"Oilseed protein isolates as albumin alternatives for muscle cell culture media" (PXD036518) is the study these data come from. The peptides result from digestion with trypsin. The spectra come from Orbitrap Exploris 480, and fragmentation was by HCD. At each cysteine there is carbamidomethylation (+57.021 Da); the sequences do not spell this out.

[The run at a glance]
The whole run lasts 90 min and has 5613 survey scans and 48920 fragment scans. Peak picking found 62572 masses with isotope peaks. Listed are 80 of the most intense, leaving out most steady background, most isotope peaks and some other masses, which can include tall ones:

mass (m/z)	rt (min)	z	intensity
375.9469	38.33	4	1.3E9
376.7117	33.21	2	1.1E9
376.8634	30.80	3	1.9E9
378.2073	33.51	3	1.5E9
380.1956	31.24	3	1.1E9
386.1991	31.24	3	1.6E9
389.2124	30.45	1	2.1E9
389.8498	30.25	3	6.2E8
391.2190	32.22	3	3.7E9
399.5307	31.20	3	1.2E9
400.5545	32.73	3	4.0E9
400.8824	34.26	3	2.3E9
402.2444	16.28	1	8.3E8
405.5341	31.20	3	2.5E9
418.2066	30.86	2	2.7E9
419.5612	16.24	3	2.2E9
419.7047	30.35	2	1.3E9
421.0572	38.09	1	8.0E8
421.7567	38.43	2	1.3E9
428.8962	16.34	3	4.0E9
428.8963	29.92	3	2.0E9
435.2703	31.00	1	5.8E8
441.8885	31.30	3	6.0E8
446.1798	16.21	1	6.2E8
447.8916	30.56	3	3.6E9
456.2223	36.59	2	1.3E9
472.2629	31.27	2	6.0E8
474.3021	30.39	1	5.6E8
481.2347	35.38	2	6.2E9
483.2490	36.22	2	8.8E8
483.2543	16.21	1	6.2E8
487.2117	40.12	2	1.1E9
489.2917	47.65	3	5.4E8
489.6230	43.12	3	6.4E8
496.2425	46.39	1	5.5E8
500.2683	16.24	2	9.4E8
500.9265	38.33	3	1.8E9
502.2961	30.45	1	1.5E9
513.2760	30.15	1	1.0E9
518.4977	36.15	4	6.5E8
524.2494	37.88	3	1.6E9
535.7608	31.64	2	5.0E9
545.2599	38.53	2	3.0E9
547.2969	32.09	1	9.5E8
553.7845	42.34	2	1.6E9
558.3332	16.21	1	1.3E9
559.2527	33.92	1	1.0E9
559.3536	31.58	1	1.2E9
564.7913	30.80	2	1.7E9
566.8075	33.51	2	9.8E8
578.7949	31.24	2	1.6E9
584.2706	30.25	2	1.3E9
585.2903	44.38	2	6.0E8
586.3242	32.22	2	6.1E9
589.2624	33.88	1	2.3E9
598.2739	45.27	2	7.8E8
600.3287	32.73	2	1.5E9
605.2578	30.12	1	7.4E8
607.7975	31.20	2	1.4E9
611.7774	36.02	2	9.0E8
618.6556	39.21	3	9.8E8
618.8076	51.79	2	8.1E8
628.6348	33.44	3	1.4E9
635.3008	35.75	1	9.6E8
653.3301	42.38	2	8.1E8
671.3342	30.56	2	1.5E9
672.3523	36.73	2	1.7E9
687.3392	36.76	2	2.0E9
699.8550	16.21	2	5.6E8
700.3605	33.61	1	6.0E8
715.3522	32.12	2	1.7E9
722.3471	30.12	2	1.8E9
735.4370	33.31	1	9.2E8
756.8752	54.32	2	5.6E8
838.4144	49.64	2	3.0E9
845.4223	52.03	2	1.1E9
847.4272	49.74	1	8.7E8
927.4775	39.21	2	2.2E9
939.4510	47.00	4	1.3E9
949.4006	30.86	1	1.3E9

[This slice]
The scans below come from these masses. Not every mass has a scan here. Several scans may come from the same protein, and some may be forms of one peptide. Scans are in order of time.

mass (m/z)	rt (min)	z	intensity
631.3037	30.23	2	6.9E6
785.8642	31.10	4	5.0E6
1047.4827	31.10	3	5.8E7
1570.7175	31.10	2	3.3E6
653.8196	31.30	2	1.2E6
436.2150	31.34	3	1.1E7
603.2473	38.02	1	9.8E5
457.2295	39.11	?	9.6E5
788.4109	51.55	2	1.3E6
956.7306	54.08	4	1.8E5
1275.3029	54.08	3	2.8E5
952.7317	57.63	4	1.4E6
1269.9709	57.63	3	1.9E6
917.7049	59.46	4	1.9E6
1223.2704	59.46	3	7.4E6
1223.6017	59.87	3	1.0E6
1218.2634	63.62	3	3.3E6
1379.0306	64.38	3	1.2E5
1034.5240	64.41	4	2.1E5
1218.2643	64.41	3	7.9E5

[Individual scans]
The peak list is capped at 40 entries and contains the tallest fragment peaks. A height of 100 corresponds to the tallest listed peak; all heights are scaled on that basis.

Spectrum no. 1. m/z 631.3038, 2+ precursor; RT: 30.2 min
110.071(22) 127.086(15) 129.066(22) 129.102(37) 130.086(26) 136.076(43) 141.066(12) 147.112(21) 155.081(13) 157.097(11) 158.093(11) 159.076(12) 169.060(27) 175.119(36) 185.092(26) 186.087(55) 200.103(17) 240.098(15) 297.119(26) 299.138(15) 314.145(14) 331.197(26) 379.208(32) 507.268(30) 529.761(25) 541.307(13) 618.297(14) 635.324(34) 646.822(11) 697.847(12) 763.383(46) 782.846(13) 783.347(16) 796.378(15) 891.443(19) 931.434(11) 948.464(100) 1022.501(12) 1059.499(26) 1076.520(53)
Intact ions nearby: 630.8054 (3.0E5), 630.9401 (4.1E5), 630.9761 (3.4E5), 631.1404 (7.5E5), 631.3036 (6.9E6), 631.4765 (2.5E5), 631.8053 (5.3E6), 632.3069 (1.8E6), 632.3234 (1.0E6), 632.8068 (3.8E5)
Best hit: GQQGQQQQGFR [near certain]
From: Cruciferin CRU1 (CRU1, P33525)
Fragment ions: 948.464 [y8+], 186.087 [b2+], 1076.520 [y9+], 763.383 [y6+], 175.119 [y1+], 635.324 [y5+], 379.208 [y3+], 507.268 [y4+], 169.060 [b2-NH3+], 297.119 [b3-NH3+], 1059.499 [y9-NH3+], 891.443 [y7+], 618.297 [y5-NH3+], 314.145 [b3+], 158.093 [a2+], 931.434 [y8-NH3+]

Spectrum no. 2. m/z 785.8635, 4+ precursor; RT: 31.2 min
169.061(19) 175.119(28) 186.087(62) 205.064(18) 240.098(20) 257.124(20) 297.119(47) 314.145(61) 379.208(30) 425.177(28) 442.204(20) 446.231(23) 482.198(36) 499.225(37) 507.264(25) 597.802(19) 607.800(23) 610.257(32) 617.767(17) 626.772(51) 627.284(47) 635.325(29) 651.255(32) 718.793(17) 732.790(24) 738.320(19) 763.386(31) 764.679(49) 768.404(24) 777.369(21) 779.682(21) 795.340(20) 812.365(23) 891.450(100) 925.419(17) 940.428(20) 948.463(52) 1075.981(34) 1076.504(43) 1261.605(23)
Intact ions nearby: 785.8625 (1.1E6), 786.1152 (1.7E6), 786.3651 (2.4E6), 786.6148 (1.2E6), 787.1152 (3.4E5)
Relative to scan 1, the neutral mass is about 1878.83 Da heavier. The peaks in common include scan 1's b3+, y1+, y3+, y4+, y5+, y6+, y7+ and y8+.
Best hit: GQQGQQGQQGQQGQQGQQGQQGQQQQGFR [near certain]
From: Cruciferin CRU1 (CRU1, P33525)
Fragment ions: 891.450 [y7+], 186.087 [b2+], 314.145 [b3+], 948.463 [y8+], 627.284 [b6+], 297.119 [b3-NH3+], 499.225 [b5+], 482.198 [b5-NH3+], 610.257 [b6-NH3+], 763.386 [y6+], 379.208 [y3+], 635.325 [y5+], 175.119 [y1+], 507.264 [y4+], 812.365 [b8+], 1261.605 [y11+], 940.428 [b9+], 442.204 [int. QQGQ], 257.124 [int. QQ], 795.340 [b8-NH3+], 169.061 [b2-NH3+]

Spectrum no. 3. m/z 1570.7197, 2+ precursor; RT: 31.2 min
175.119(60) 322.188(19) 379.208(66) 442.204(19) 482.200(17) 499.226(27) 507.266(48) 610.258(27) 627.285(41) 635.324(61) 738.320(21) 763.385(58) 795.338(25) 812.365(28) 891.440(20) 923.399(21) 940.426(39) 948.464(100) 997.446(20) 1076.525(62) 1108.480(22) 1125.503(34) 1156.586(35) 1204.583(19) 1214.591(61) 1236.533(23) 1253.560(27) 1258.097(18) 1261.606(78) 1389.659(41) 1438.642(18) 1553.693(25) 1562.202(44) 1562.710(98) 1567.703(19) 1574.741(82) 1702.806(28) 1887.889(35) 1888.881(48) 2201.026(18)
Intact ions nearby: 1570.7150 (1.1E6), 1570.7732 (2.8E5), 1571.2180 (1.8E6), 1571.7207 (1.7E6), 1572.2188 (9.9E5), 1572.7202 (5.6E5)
Same neutral mass as scan 2, in a different charge state and at about the same time. The peaks in common include scan 2's y1+, y3+, y4+, y5+, y6+, y7+, y8+ and y11+.
Best hit: GQQGQQGQQGQQGQQGQQGQQGQQQQGFR [near certain]
From: Cruciferin CRU1 (CRU1, P33525)
Fragment ions: 948.464 [y8+], 1562.710 [prec-NH3++ isotope], 1574.741 [y14+], 1261.606 [y11+], 379.208 [y3+], 1076.525 [y9+], 635.324 [y5+], 175.119 [y1+], 763.385 [y6+], 507.266 [y4+], 1888.881 [y17+ isotope], 1562.202 [prec-NH3++], 627.285 [b6+], 1389.659 [y12+], 940.426 [b9+], 1887.889 [y17+], 1125.503 [b11+], 1702.806 [y15+], 812.365 [b8+], 610.258 [b6-NH3+], 1253.560 [b12+], 499.226 [b5+], 795.338 [b8-NH3+], 1236.533 [b12-NH3+], 1108.480 [b11-NH3+], 923.399 [b9-NH3+], 997.446 [b10+], 891.440 [y7+], 322.188 [y2+], 442.204 [int. QQGQ], 1204.583 [y10+], 1438.642 [b14+], 2201.026 [y20+], 482.200 [b5-NH3+]

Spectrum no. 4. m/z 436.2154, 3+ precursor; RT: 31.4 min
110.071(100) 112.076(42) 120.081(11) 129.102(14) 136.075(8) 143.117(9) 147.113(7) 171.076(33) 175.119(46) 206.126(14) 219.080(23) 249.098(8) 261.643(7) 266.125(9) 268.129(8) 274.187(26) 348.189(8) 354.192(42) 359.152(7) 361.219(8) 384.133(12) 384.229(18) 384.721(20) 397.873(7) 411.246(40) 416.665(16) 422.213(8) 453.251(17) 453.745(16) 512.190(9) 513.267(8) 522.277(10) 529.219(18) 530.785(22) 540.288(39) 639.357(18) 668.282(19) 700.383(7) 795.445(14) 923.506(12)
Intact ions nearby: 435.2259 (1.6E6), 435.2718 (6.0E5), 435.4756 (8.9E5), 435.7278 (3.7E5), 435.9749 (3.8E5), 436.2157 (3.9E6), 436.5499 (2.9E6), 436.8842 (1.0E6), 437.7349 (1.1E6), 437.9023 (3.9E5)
Best hit: DMHQK[+27.9949]VEHVR [very likely]
From: Cruciferin CRU1 (CRU1, P33525)
Fragment ions: 110.071 [H immonium], 175.119 [y1+], 354.192 [y8+++], 411.246 [y3+], 540.288 [y4+], 274.187 [y2+], 219.080 [a2+], 530.785 [y8++], 668.282 [b5+], 639.357 [y5+], 453.251 [y7-H2O++], 453.745 [y7-NH3++], 795.445 [y6+], 206.126 [y3++], 384.133 [b3+], 923.506 [y7+], 522.277 [y4-H2O+], 512.190 [b4+], 266.125 [int. HQ], 422.213 [int. HQK[+27.9949]], 513.267 [int. QK[+27.9949]VE], 261.643 [y4-H2O++], 397.873 [y9+++]

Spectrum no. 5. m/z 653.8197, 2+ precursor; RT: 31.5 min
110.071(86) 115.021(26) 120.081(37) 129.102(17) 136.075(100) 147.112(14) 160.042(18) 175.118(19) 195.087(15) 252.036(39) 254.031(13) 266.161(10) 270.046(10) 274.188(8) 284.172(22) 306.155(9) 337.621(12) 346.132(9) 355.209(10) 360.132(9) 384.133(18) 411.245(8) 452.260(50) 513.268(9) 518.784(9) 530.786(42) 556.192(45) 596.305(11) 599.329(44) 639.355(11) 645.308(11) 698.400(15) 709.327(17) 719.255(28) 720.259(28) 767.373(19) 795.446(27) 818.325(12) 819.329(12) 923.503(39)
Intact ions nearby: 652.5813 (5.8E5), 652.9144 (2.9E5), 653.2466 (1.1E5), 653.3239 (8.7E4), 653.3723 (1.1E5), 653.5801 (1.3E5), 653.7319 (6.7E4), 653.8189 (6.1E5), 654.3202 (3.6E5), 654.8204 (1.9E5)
Same neutral mass as scan 4, at another charge and at about the same time. Recurring here: scan 4's b3+, y1+, y2+, y3+, y5+, y6+, y7+ and y8++.
Best hit: DMHQK[+27.9949]VEHVR [very likely]
From: Cruciferin CRU1 (CRU1, P33525)
Fragment ions: 110.071 [H immonium], 530.786 [y8++], 923.503 [y7+], 795.446 [y6+], 175.118 [y1+], 384.133 [b3+], 645.308 [prec-NH3++], 596.305 [y9++], 639.355 [y5+], 513.268 [int. QK[+27.9949]VE], 274.188 [y2+], 411.245 [y3+]

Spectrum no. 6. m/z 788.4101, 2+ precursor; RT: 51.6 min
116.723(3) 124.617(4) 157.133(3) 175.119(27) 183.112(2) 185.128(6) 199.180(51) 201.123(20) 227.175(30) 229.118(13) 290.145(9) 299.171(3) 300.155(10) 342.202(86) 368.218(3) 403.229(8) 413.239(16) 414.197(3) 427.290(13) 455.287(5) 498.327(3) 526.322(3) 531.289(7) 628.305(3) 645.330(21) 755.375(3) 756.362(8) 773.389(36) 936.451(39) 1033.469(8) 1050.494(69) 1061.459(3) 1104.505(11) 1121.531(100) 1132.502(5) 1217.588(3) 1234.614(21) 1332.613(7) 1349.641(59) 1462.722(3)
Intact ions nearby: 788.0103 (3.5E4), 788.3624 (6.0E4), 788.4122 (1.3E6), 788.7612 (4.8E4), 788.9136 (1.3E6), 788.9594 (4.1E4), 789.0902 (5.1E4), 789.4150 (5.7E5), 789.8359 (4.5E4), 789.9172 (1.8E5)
Best hit: LLDIANYQNQLDR [near certain]
From: Cruciferin CRU1 (CRU1, P33525)
Fragment ions: 1121.531 [y9+], 342.202 [b3+], 1050.494 [y8+], 1349.641 [y11+], 199.180 [a2+], 936.451 [y7+], 773.389 [y6+], 227.175 [b2+], 175.119 [y1+], 645.330 [y5+], 1234.614 [y10+], 201.123 [int. LD-CO], 413.239 [int. LDIA], 229.118 [int. LD], 427.290 [a4+], 1104.505 [y9-NH3+], 300.155 [int. DIA], 290.145 [y2+], 1033.469 [y8-NH3+], 403.229 [y3+], 756.362 [y6-NH3+], 531.289 [y4+], 1332.613 [y11-NH3+], 185.128 [int. IA], 455.287 [b4+], 1462.722 [y12+], 628.305 [y5-NH3+], 414.197 [int. DIAN], 526.322 [b5+], 755.375 [y6-H2O+], 498.327 [a5+], 299.171 [int. IAN], 1217.588 [y10-NH3+], 157.133 [int. IA-CO]

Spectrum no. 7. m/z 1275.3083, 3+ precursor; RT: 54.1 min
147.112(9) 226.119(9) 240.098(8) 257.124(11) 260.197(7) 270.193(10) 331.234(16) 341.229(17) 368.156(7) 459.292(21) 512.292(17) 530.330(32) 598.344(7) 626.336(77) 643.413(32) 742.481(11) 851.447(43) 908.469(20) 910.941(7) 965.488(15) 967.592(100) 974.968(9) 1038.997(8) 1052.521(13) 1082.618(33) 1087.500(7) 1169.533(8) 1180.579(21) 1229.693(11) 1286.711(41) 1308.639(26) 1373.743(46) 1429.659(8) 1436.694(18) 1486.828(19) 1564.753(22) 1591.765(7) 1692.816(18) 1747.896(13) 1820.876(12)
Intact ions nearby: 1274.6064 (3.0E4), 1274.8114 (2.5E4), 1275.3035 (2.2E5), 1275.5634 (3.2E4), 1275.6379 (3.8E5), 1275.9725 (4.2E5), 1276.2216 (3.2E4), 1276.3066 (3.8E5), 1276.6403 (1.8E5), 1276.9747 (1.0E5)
Best hit: RLAGNNPQGGSQQQQQQQQNM[+15.9949]LSGFDPQVLAQALK [near certain]
From: Cruciferin CRU1 (CRU1, P33525)
Fragment ions: 967.592 [y9+], 626.336 [b6+], 1373.743 [y13+], 851.447 [b8+], 1286.711 [y12+], 1082.618 [y10+], 643.413 [y6+], 530.330 [y5+], 1308.639 [b13+], 1564.753 [b15+], 1180.579 [b12+], 459.292 [y4+], 908.469 [b9+], 1486.828 [y14+], 1436.694 [b14+], 1692.816 [b16+], 512.292 [b5+], 341.229 [b3+], 331.234 [y3+], 965.488 [b10+], 1052.521 [b11+], 1747.896 [y16+], 1820.876 [b17+], 257.124 [int. QQ], 1229.693 [y11+], 742.481 [y7+], 270.193 [b2+], 974.968 [b18++], 226.119 [int. PQ], 147.112 [y1+], 1169.533 [b21++], 1038.997 [b19++], 1087.500 [b20-NH3++], 910.941 [b17++], 260.197 [y2+], 598.344 [a6+]

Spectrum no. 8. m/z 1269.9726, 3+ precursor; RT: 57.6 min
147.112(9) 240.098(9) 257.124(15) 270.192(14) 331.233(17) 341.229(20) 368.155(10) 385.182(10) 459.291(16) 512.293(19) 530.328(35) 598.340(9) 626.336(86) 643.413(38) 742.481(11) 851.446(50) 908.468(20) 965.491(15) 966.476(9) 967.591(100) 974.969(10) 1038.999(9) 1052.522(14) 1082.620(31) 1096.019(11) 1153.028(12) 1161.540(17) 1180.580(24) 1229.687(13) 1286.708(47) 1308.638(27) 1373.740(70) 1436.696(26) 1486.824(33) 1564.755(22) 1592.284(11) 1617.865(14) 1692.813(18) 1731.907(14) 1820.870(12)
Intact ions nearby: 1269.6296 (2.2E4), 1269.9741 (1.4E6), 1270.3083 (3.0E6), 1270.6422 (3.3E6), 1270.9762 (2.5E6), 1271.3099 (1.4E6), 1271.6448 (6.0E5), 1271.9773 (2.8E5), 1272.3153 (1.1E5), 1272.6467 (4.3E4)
Against scan 7, this peptide measures about 16.01 Da lighter. Shared peaks include that scan's y6+, y7+, y9+, y10+, y11+, y12+, y13+ and y14+. Moved by the same mass, divided by the ion's charge: scan 7's b21++ to 1161.540, y16+ to 1731.907.
Best hit: RLAGNNPQGGSQQQQQQQQNMLSGFDPQVLAQALK [near certain]
From: Cruciferin CRU1 (CRU1, P33525)
Fragment ions: 967.591 [y9+], 626.336 [b6+], 1373.740 [y13+], 851.446 [b8+], 1286.708 [y12+], 643.413 [y6+], 530.328 [y5+], 1486.824 [y14+], 1082.620 [y10+], 1308.638 [b13+], 1436.696 [b14+], 1180.580 [b12+], 1564.755 [b15+], 908.468 [b9+], 341.229 [b3+], 512.293 [b5+], 1692.813 [b16+], 331.233 [y3+], 1161.540 [b21++], 459.291 [y4+], 257.124 [int. QQ], 965.491 [b10+], 1052.522 [b11+], 1731.907 [y16+], 270.192 [b2+], 1617.865 [y15+], 1229.687 [y11+], 1153.028 [b21-NH3++], 1820.870 [b17+], 742.481 [y7+], 1096.019 [b20++], 385.182 [int. QQQ], 974.969 [b18++], 598.340 [a6+], 1038.999 [b19++], 147.112 [y1+]

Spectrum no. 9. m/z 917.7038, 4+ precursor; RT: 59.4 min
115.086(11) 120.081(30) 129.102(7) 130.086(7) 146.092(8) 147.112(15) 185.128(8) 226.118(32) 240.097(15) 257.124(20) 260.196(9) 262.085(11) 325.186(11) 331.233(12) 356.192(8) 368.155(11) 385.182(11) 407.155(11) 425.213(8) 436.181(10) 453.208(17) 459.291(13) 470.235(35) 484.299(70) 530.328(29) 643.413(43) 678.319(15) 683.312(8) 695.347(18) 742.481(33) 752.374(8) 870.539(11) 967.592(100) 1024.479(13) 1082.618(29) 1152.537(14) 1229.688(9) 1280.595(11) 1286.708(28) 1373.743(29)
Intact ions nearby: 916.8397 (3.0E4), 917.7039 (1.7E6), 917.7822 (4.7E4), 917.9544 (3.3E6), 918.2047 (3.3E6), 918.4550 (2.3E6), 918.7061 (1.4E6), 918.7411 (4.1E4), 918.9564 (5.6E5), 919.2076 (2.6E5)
Against scan 7, the neutral mass is about 156.12 Da lighter. Shared peaks include scan 7's y5+, y6+, y7+, y9+, y10+, y11+, y12+ and y13+. Moved by the same mass: that scan's b8+ to 695.347 (b7+ here), b12+ to 1024.479 (b11+ here), b13+ to 1152.537 (b12+ here), b14+ to 1280.595 (b13+ here).
Best hit: LAGNNPQGGSQQQQQQQQNM[+15.9949]LSGFDPQVLAQALK [near certain]
From: Cruciferin CRU1 (CRU1, P33525)
Fragment ions: 967.592 [y9+], 484.299 [y9++], 643.413 [y6+], 470.235 [b5+], 742.481 [y7+], 226.118 [int. PQ], 120.081 [F immonium], 530.328 [y5+], 1082.618 [y10+], 1373.743 [y13+], 1286.708 [y12+], 257.124 [int. QQ], 695.347 [b7+], 453.208 [b5-NH3+], 678.319 [b7-NH3+], 147.112 [y1+], 1152.537 [b12+], 1024.479 [b11+], 459.291 [y4+], 331.233 [y3+], 870.539 [y8+], 407.155 [int. SGFD], 1280.595 [b13+], 325.186 [int. PQV], 262.085 [int. NM[+15.9949]], 385.182 [int. QQQ], 1229.688 [y11+], 260.196 [y2+], 185.128 [b2+], 356.192 [b4+], 752.374 [b8+], 130.086 [y1-NH3+], 129.102 [y1-H2O+]

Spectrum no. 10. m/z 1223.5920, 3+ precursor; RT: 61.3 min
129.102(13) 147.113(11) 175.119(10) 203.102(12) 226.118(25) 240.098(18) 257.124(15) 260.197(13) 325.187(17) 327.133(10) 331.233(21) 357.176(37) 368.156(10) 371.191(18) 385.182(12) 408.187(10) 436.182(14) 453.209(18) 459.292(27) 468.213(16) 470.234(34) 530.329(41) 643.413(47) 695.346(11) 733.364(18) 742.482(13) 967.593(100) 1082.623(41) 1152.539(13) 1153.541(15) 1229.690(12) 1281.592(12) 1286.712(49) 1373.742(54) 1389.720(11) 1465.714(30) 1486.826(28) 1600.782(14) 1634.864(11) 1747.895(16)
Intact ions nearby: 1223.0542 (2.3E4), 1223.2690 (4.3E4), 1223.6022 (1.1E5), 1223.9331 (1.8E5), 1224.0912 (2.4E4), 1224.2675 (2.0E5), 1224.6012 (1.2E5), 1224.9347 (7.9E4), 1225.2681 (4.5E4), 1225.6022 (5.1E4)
Best hit: LAGNNPQGGSQQQ[+0.9840]QQQQQNM[+15.9949]LSGFDPQVLAQALK [toss-up]; or LAGNNPQGGSQQQQQ[+0.9840]QQQNM[+15.9949]LSGFDPQVLAQALK [long shot]; or LAGNNPQGGSQQQQQQ[+0.9840]QQNM[+15.9949]LSGFDPQVLAQALK [long shot]; or LAGNNPQGGSQQ[+0.9840]QQQQQQNM[+15.9949]LSGFDPQVLAQALK [long shot]
Localization is not certain.
From: Cruciferin CRU1 (CRU1, P33525), if the peptide is right
Fragment ions for the leading candidate: 967.593 [y9+], 1373.742 [y13+], 1286.712 [y12+], 643.413 [y6+], 1082.623 [y10+], 530.329 [y5+], 470.234 [b5+], 1486.826 [y14+], 459.292 [y4+], 226.118 [int. PQ], 331.233 [y3+], 453.209 [b5-NH3+], 325.187 [int. PQV], 1747.895 [y16+], 1153.541 [b12+ isotope], 257.124 [int. QQ], 1152.539 [b12+], 742.482 [y7+], 129.102 [y1-H2O+], 260.197 [y2+], 1229.690 [y11+], 1281.592 [b13+], 385.182 [int. QQQ], 147.113 [y1+], 695.346 [b7+]

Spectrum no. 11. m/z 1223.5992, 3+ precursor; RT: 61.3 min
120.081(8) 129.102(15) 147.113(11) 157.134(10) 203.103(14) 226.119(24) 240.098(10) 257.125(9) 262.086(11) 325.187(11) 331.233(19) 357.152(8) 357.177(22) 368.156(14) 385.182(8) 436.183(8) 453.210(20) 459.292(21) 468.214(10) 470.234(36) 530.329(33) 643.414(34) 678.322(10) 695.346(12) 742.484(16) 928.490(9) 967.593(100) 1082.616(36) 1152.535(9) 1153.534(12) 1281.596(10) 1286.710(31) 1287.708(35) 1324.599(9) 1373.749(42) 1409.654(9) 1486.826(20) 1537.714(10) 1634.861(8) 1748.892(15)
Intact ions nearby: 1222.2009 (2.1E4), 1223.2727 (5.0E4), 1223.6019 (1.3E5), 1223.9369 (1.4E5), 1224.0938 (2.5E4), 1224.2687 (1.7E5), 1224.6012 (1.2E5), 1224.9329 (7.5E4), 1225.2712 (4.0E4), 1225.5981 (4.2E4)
Best hit: LAGNNPQGGSQQQQQQQQN[+0.9840]M[+15.9949]LSGFDPQVLAQALK [long shot]; or LAGNNPQGGSQQQQQQQQNM[+15.9949]LSGFDPQVLAQALK selected as M+1 [long shot]; or LAGNNPQGGSQQQ[+0.9840]QQQQQNM[+15.9949]LSGFDPQVLAQALK [long shot]; or LAGNNPQGGSQQ[+0.9840]QQQQQQNM[+15.9949]LSGFDPQVLAQALK [long shot]
From: Cruciferin CRU1 (CRU1, P33525), if the peptide is right
Fragment ions for the leading candidate: 967.593 [y9+], 1373.749 [y13+], 470.234 [b5+], 1082.616 [y10+], 1287.708 [y12+ isotope], 643.414 [y6+], 530.329 [y5+], 1286.710 [y12+], 226.119 [int. PQ], 459.292 [y4+], 453.210 [b5-NH3+], 1486.826 [y14+], 331.233 [y3+], 742.484 [y7+], 1748.892 [y16+], 129.102 [y1-H2O+], 695.346 [b7+], 1153.534 [b12+ isotope], 147.113 [y1+], 325.187 [int. PQV], 678.322 [b7-NH3+], 157.134 [a2+], 257.125 [int. QQ], 1152.535 [b12+], 385.182 [int. QQQ], 357.152 [int. AGNN], 120.081 [F immonium]

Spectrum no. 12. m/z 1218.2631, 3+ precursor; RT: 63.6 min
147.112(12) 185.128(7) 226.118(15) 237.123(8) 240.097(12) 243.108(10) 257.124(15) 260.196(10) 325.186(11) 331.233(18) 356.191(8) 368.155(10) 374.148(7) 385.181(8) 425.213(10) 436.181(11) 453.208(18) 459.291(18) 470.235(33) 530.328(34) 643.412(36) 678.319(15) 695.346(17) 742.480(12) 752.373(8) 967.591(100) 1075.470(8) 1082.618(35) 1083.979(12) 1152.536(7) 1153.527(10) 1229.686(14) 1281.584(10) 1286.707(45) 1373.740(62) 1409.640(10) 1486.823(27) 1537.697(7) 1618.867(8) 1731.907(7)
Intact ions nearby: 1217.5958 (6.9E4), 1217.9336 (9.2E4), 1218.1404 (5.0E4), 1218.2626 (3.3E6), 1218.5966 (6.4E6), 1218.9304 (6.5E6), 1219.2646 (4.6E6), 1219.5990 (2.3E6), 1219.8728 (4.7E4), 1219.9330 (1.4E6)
Best hit: LAGNNPQGGSQQQ[+0.9840]QQQQQNMLSGFDPQVLAQALK [toss-up]; or LAGNNPQGGSQQ[+0.9840]QQQQQQNMLSGFDPQVLAQALK [long shot]; or LAGNNPQGGSQ[+0.9840]QQQQQQQNMLSGFDPQVLAQALK [long shot]; or LAGNNPQGGSQQQQ[+0.9840]QQQQNMLSGFDPQVLAQALK [long shot]
Localization is not certain.
From: Cruciferin CRU1 (CRU1, P33525)
Fragment ions for the leading candidate: 967.591 [y9+], 1373.740 [y13+], 1286.707 [y12+], 643.412 [y6+], 1082.618 [y10+], 530.328 [y5+], 470.235 [b5+], 1486.823 [y14+], 331.233 [y3+], 453.208 [b5-NH3+], 459.291 [y4+], 695.346 [b7+], 257.124 [int. QQ], 226.118 [int. PQ], 678.319 [b7-NH3+], 1229.686 [y11+], 147.112 [y1+], 742.480 [y7+], 325.186 [int. PQV], 1281.584 [b13+], 260.196 [y2+], 243.108 [int. QN], 1409.640 [b14+], 385.181 [int. QQQ], 356.191 [b4+], 752.373 [b8+], 1731.907 [y16+], 1537.697 [b15+], 185.128 [b2+], 374.148 [int. QNM], 1152.536 [b12+]

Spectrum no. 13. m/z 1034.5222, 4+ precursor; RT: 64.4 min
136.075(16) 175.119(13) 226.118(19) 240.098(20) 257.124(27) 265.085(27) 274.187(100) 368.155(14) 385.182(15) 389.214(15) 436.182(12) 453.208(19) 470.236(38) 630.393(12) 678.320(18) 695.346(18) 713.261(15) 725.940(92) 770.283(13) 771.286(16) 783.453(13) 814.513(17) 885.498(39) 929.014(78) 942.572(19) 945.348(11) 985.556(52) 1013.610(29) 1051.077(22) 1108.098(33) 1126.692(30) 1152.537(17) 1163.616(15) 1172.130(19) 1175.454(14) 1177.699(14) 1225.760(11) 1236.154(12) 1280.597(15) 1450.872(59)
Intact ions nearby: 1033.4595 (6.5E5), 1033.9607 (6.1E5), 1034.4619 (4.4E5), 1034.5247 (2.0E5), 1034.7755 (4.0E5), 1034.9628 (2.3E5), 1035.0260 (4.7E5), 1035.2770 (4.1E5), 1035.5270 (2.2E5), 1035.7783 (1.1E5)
Against scan 9, this peptide measures about 467.27 Da heavier. Shared peaks include scan 9's b5+, b7+, b12+ and b13+.
Best hit: LAGNNPQGGSQQQQQQQQNMLSGFDPQVLAQALKIDVR [near certain]
From: Cruciferin CRU1 (CRU1, P33525)
Fragment ions: 274.187 [y2+], 725.940 [y13++], 929.014 [y17++], 1450.872 [y13+], 985.556 [y18++], 885.498 [y16++], 470.236 [b5+], 1108.098 [y20++], 1126.692 [y10+], 1013.610 [y9+], 257.124 [int. QQ], 1051.077 [y19++], 942.572 [y8+], 226.118 [int. PQ], 453.208 [b5-NH3+], 1172.130 [y21++], 695.346 [b7+], 678.320 [b7-NH3+], 814.513 [y7+], 1152.537 [b12+], 389.214 [y3+], 1280.597 [b13+], 385.182 [int. QQQ], 1163.616 [y21-NH3++], 783.453 [y14++], 175.119 [y1+], 630.393 [y5+], 1236.154 [y22++], 1225.760 [y11+]

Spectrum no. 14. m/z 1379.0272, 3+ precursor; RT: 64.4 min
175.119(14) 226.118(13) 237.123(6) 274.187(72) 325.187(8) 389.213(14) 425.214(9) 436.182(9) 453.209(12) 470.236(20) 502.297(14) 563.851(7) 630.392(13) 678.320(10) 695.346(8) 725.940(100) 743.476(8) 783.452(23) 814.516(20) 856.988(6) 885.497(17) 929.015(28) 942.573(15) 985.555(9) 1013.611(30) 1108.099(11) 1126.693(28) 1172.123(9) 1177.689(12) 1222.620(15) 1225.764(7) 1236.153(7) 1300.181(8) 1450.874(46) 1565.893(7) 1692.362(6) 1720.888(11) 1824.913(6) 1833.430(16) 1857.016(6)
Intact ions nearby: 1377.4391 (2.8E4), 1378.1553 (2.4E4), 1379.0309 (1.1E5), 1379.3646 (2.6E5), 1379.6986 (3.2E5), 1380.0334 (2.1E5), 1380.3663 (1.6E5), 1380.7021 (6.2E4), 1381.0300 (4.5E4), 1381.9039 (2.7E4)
Same neutral mass as scan 13, in a different charge state and at about the same time. Shared peaks include that scan's y13++, y14++, y16++, y17++, y18++, y20++, y21++ and y22++.
Best hit: LAGNNPQGGSQQQQQQQQNMLSGFDPQVLAQALKIDVR [near certain]
From: Cruciferin CRU1 (CRU1, P33525)
Fragment ions: 725.940 [y13++], 274.187 [y2+], 1450.874 [y13+], 1013.611 [y9+], 929.015 [y17++], 1126.693 [y10+], 783.452 [y14++], 470.236 [b5+], 814.516 [y7+], 885.497 [y16++], 1833.430 [y33++], 942.573 [y8+], 389.213 [y3+], 175.119 [y1+], 502.297 [y4+], 226.118 [int. PQ], 630.392 [y5+], 453.209 [b5-NH3+], 1720.888 [y31++], 1108.099 [y20++], 678.320 [b7-NH3+], 985.555 [y18++], 1172.123 [y21++], 743.476 [y6+], 695.346 [b7+], 325.187 [int. PQV], 1300.181 [y23++], 1565.893 [y14+], 1225.764 [y11+], 563.851 [y10++], 1236.153 [y22++], 1857.016 [y17+], 1824.913 [y33-NH3++], 1692.362 [y30++], 856.988 [y15++]

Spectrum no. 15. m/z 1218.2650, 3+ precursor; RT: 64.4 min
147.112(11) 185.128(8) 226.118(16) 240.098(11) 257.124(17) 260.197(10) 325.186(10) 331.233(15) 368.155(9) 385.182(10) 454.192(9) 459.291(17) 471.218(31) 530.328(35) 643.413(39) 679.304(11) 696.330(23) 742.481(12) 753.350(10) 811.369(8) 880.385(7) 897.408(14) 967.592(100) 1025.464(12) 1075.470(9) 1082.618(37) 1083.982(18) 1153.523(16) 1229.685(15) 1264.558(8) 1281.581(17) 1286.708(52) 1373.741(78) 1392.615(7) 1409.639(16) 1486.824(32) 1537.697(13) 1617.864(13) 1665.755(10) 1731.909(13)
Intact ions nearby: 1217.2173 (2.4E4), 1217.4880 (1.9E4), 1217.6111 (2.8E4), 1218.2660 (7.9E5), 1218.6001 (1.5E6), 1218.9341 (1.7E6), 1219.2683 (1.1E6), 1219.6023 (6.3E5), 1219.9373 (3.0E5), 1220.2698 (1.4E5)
Against scan 9, the neutral mass is about 15.01 Da lighter. Shared peaks include scan 9's y5+, y6+, y7+, y9+, y10+, y11+, y12+ and y13+.
Best hit: LAGN[+0.9840]NPQGGSQQQQQQQQNMLSGFDPQVLAQALK [toss-up]; or LAGNN[+0.9840]PQGGSQQQQQQQQNMLSGFDPQVLAQALK [toss-up]
Localization is not certain.
From: Cruciferin CRU1 (CRU1, P33525)
Fragment ions for the leading candidate: 967.592 [y9+], 1373.741 [y13+], 1286.708 [y12+], 643.413 [y6+], 1082.618 [y10+], 530.328 [y5+], 1486.824 [y14+], 471.218 [b5+], 696.330 [b7+], 459.291 [y4+], 257.124 [int. QQ], 1281.581 [b13+], 1153.523 [b12+], 226.118 [int. PQ], 1409.639 [b14+], 331.233 [y3+], 1229.685 [y11+], 897.408 [b10+], 1537.697 [b15+], 1731.909 [y16+], 1617.864 [y15+], 1025.464 [b11+], 742.481 [y7+], 679.304 [b7-NH3+], 147.112 [y1+], 385.182 [int. QQQ], 753.350 [b8+], 260.197 [y2+], 1665.755 [b16+], 325.186 [int. PQV], 454.192 [b5-NH3+], 1264.558 [b13-NH3+], 185.128 [b2+], 1392.615 [b14-NH3+], 880.385 [b10-NH3+]

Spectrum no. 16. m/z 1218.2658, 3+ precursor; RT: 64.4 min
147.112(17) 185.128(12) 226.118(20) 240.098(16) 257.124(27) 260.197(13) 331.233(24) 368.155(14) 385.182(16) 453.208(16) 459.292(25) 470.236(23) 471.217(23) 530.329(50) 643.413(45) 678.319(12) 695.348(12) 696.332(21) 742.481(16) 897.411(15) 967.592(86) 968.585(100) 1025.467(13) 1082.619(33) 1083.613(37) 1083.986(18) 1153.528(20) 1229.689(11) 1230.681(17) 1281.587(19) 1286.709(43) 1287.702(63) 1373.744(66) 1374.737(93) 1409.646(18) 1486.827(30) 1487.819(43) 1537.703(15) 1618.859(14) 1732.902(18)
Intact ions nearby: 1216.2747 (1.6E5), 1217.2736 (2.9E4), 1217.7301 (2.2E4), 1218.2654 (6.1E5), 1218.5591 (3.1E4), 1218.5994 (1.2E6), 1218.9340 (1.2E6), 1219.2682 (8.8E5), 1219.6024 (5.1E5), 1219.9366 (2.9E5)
Best hit: LAGNNPQGGSQ[+0.9840]QQQQQQQNMLSGFDPQVLAQALK [long shot]; or LAGNNPQ[+0.9840]GGSQQQQQQQQNMLSGFDPQVLAQALK [long shot]; or LAGN[+0.9840]NPQGGSQQQQQQQQNMLSGFDPQVLAQALK [long shot]; or LAGNN[+0.9840]PQGGSQQQQQQQQNMLSGFDPQVLAQALK [long shot]
Localization is not certain.
From: Cruciferin CRU1 (CRU1, P33525)
Fragment ions for the leading candidate: 1374.737 [y13+ isotope], 967.592 [y9+], 1373.744 [y13+], 1287.702 [y12+ isotope], 530.329 [y5+], 643.413 [y6+], 1487.819 [y14+ isotope], 1286.709 [y12+], 1083.613 [y10+ isotope], 1082.619 [y10+], 1486.827 [y14+], 257.124 [int. QQ], 459.292 [y4+], 331.233 [y3+], 470.236 [b5+], 1153.528 [b12+], 226.118 [int. PQ], 1281.587 [b13+], 1409.646 [b14+], 147.112 [y1+], 385.182 [int. QQQ], 742.481 [y7+], 453.208 [b5-NH3+], 1537.703 [b15+], 1025.467 [b11+], 260.197 [y2+], 678.319 [b7-NH3+], 695.348 [b7+], 185.128 [b2+], 1229.689 [y11+]

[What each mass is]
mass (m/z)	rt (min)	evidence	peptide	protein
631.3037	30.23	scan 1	GQQGQQQQGFR	CRU1
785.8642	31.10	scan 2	GQQGQQGQQGQQGQQGQQGQQGQQQQGFR	CRU1
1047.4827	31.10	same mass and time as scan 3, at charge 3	GQQGQQGQQGQQGQQGQQGQQGQQQQGFR	CRU1
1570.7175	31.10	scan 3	GQQGQQGQQGQQGQQGQQGQQGQQQQGFR	CRU1
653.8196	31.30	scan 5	DMHQK[+27.9949]VEHVR	CRU1
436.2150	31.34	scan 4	DMHQK[+27.9949]VEHVR	CRU1
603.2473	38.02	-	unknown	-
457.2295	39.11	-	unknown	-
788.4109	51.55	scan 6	LLDIANYQNQLDR	CRU1
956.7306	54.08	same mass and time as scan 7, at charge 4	RLAGNNPQGGSQQQQQQQQNM[+15.9949]LSGFDPQVLAQALK	CRU1
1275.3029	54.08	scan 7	RLAGNNPQGGSQQQQQQQQNM[+15.9949]LSGFDPQVLAQALK	CRU1
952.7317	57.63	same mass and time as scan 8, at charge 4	RLAGNNPQGGSQQQQQQQQNMLSGFDPQVLAQALK	CRU1
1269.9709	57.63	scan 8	RLAGNNPQGGSQQQQQQQQNMLSGFDPQVLAQALK	CRU1
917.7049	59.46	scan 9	LAGNNPQGGSQQQQQQQQNM[+15.9949]LSGFDPQVLAQALK	CRU1
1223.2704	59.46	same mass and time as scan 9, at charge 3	LAGNNPQGGSQQQQQQQQNM[+15.9949]LSGFDPQVLAQALK	CRU1
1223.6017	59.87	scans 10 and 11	LAGNNPQGGSQQQ[+0.9840]QQQQQNM[+15.9949]LSGFDPQVLAQALK (only a guess)	CRU1, if the peptide is right
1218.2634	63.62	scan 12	LAGNNPQGGSQQQ[+0.9840]QQQQQNMLSGFDPQVLAQALK (site uncertain)	CRU1
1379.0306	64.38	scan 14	LAGNNPQGGSQQQQQQQQNMLSGFDPQVLAQALKIDVR	CRU1
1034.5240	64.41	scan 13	LAGNNPQGGSQQQQQQQQNMLSGFDPQVLAQALKIDVR	CRU1
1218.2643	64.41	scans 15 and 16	LAGN[+0.9840]NPQGGSQQQQQQQQNMLSGFDPQVLAQALK (site uncertain)	CRU1

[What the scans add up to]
- Scans 1, 2, 3, 4, 5, 6, 7, 8, 9, 12, 13, 14, 15 and 16: 7 peptides of Cruciferin CRU1 (CRU1, P33525). These scans cover residues 146-184, 212-224 and 230-268 of its 509 residues. Scans 10 and 11 may belong here too.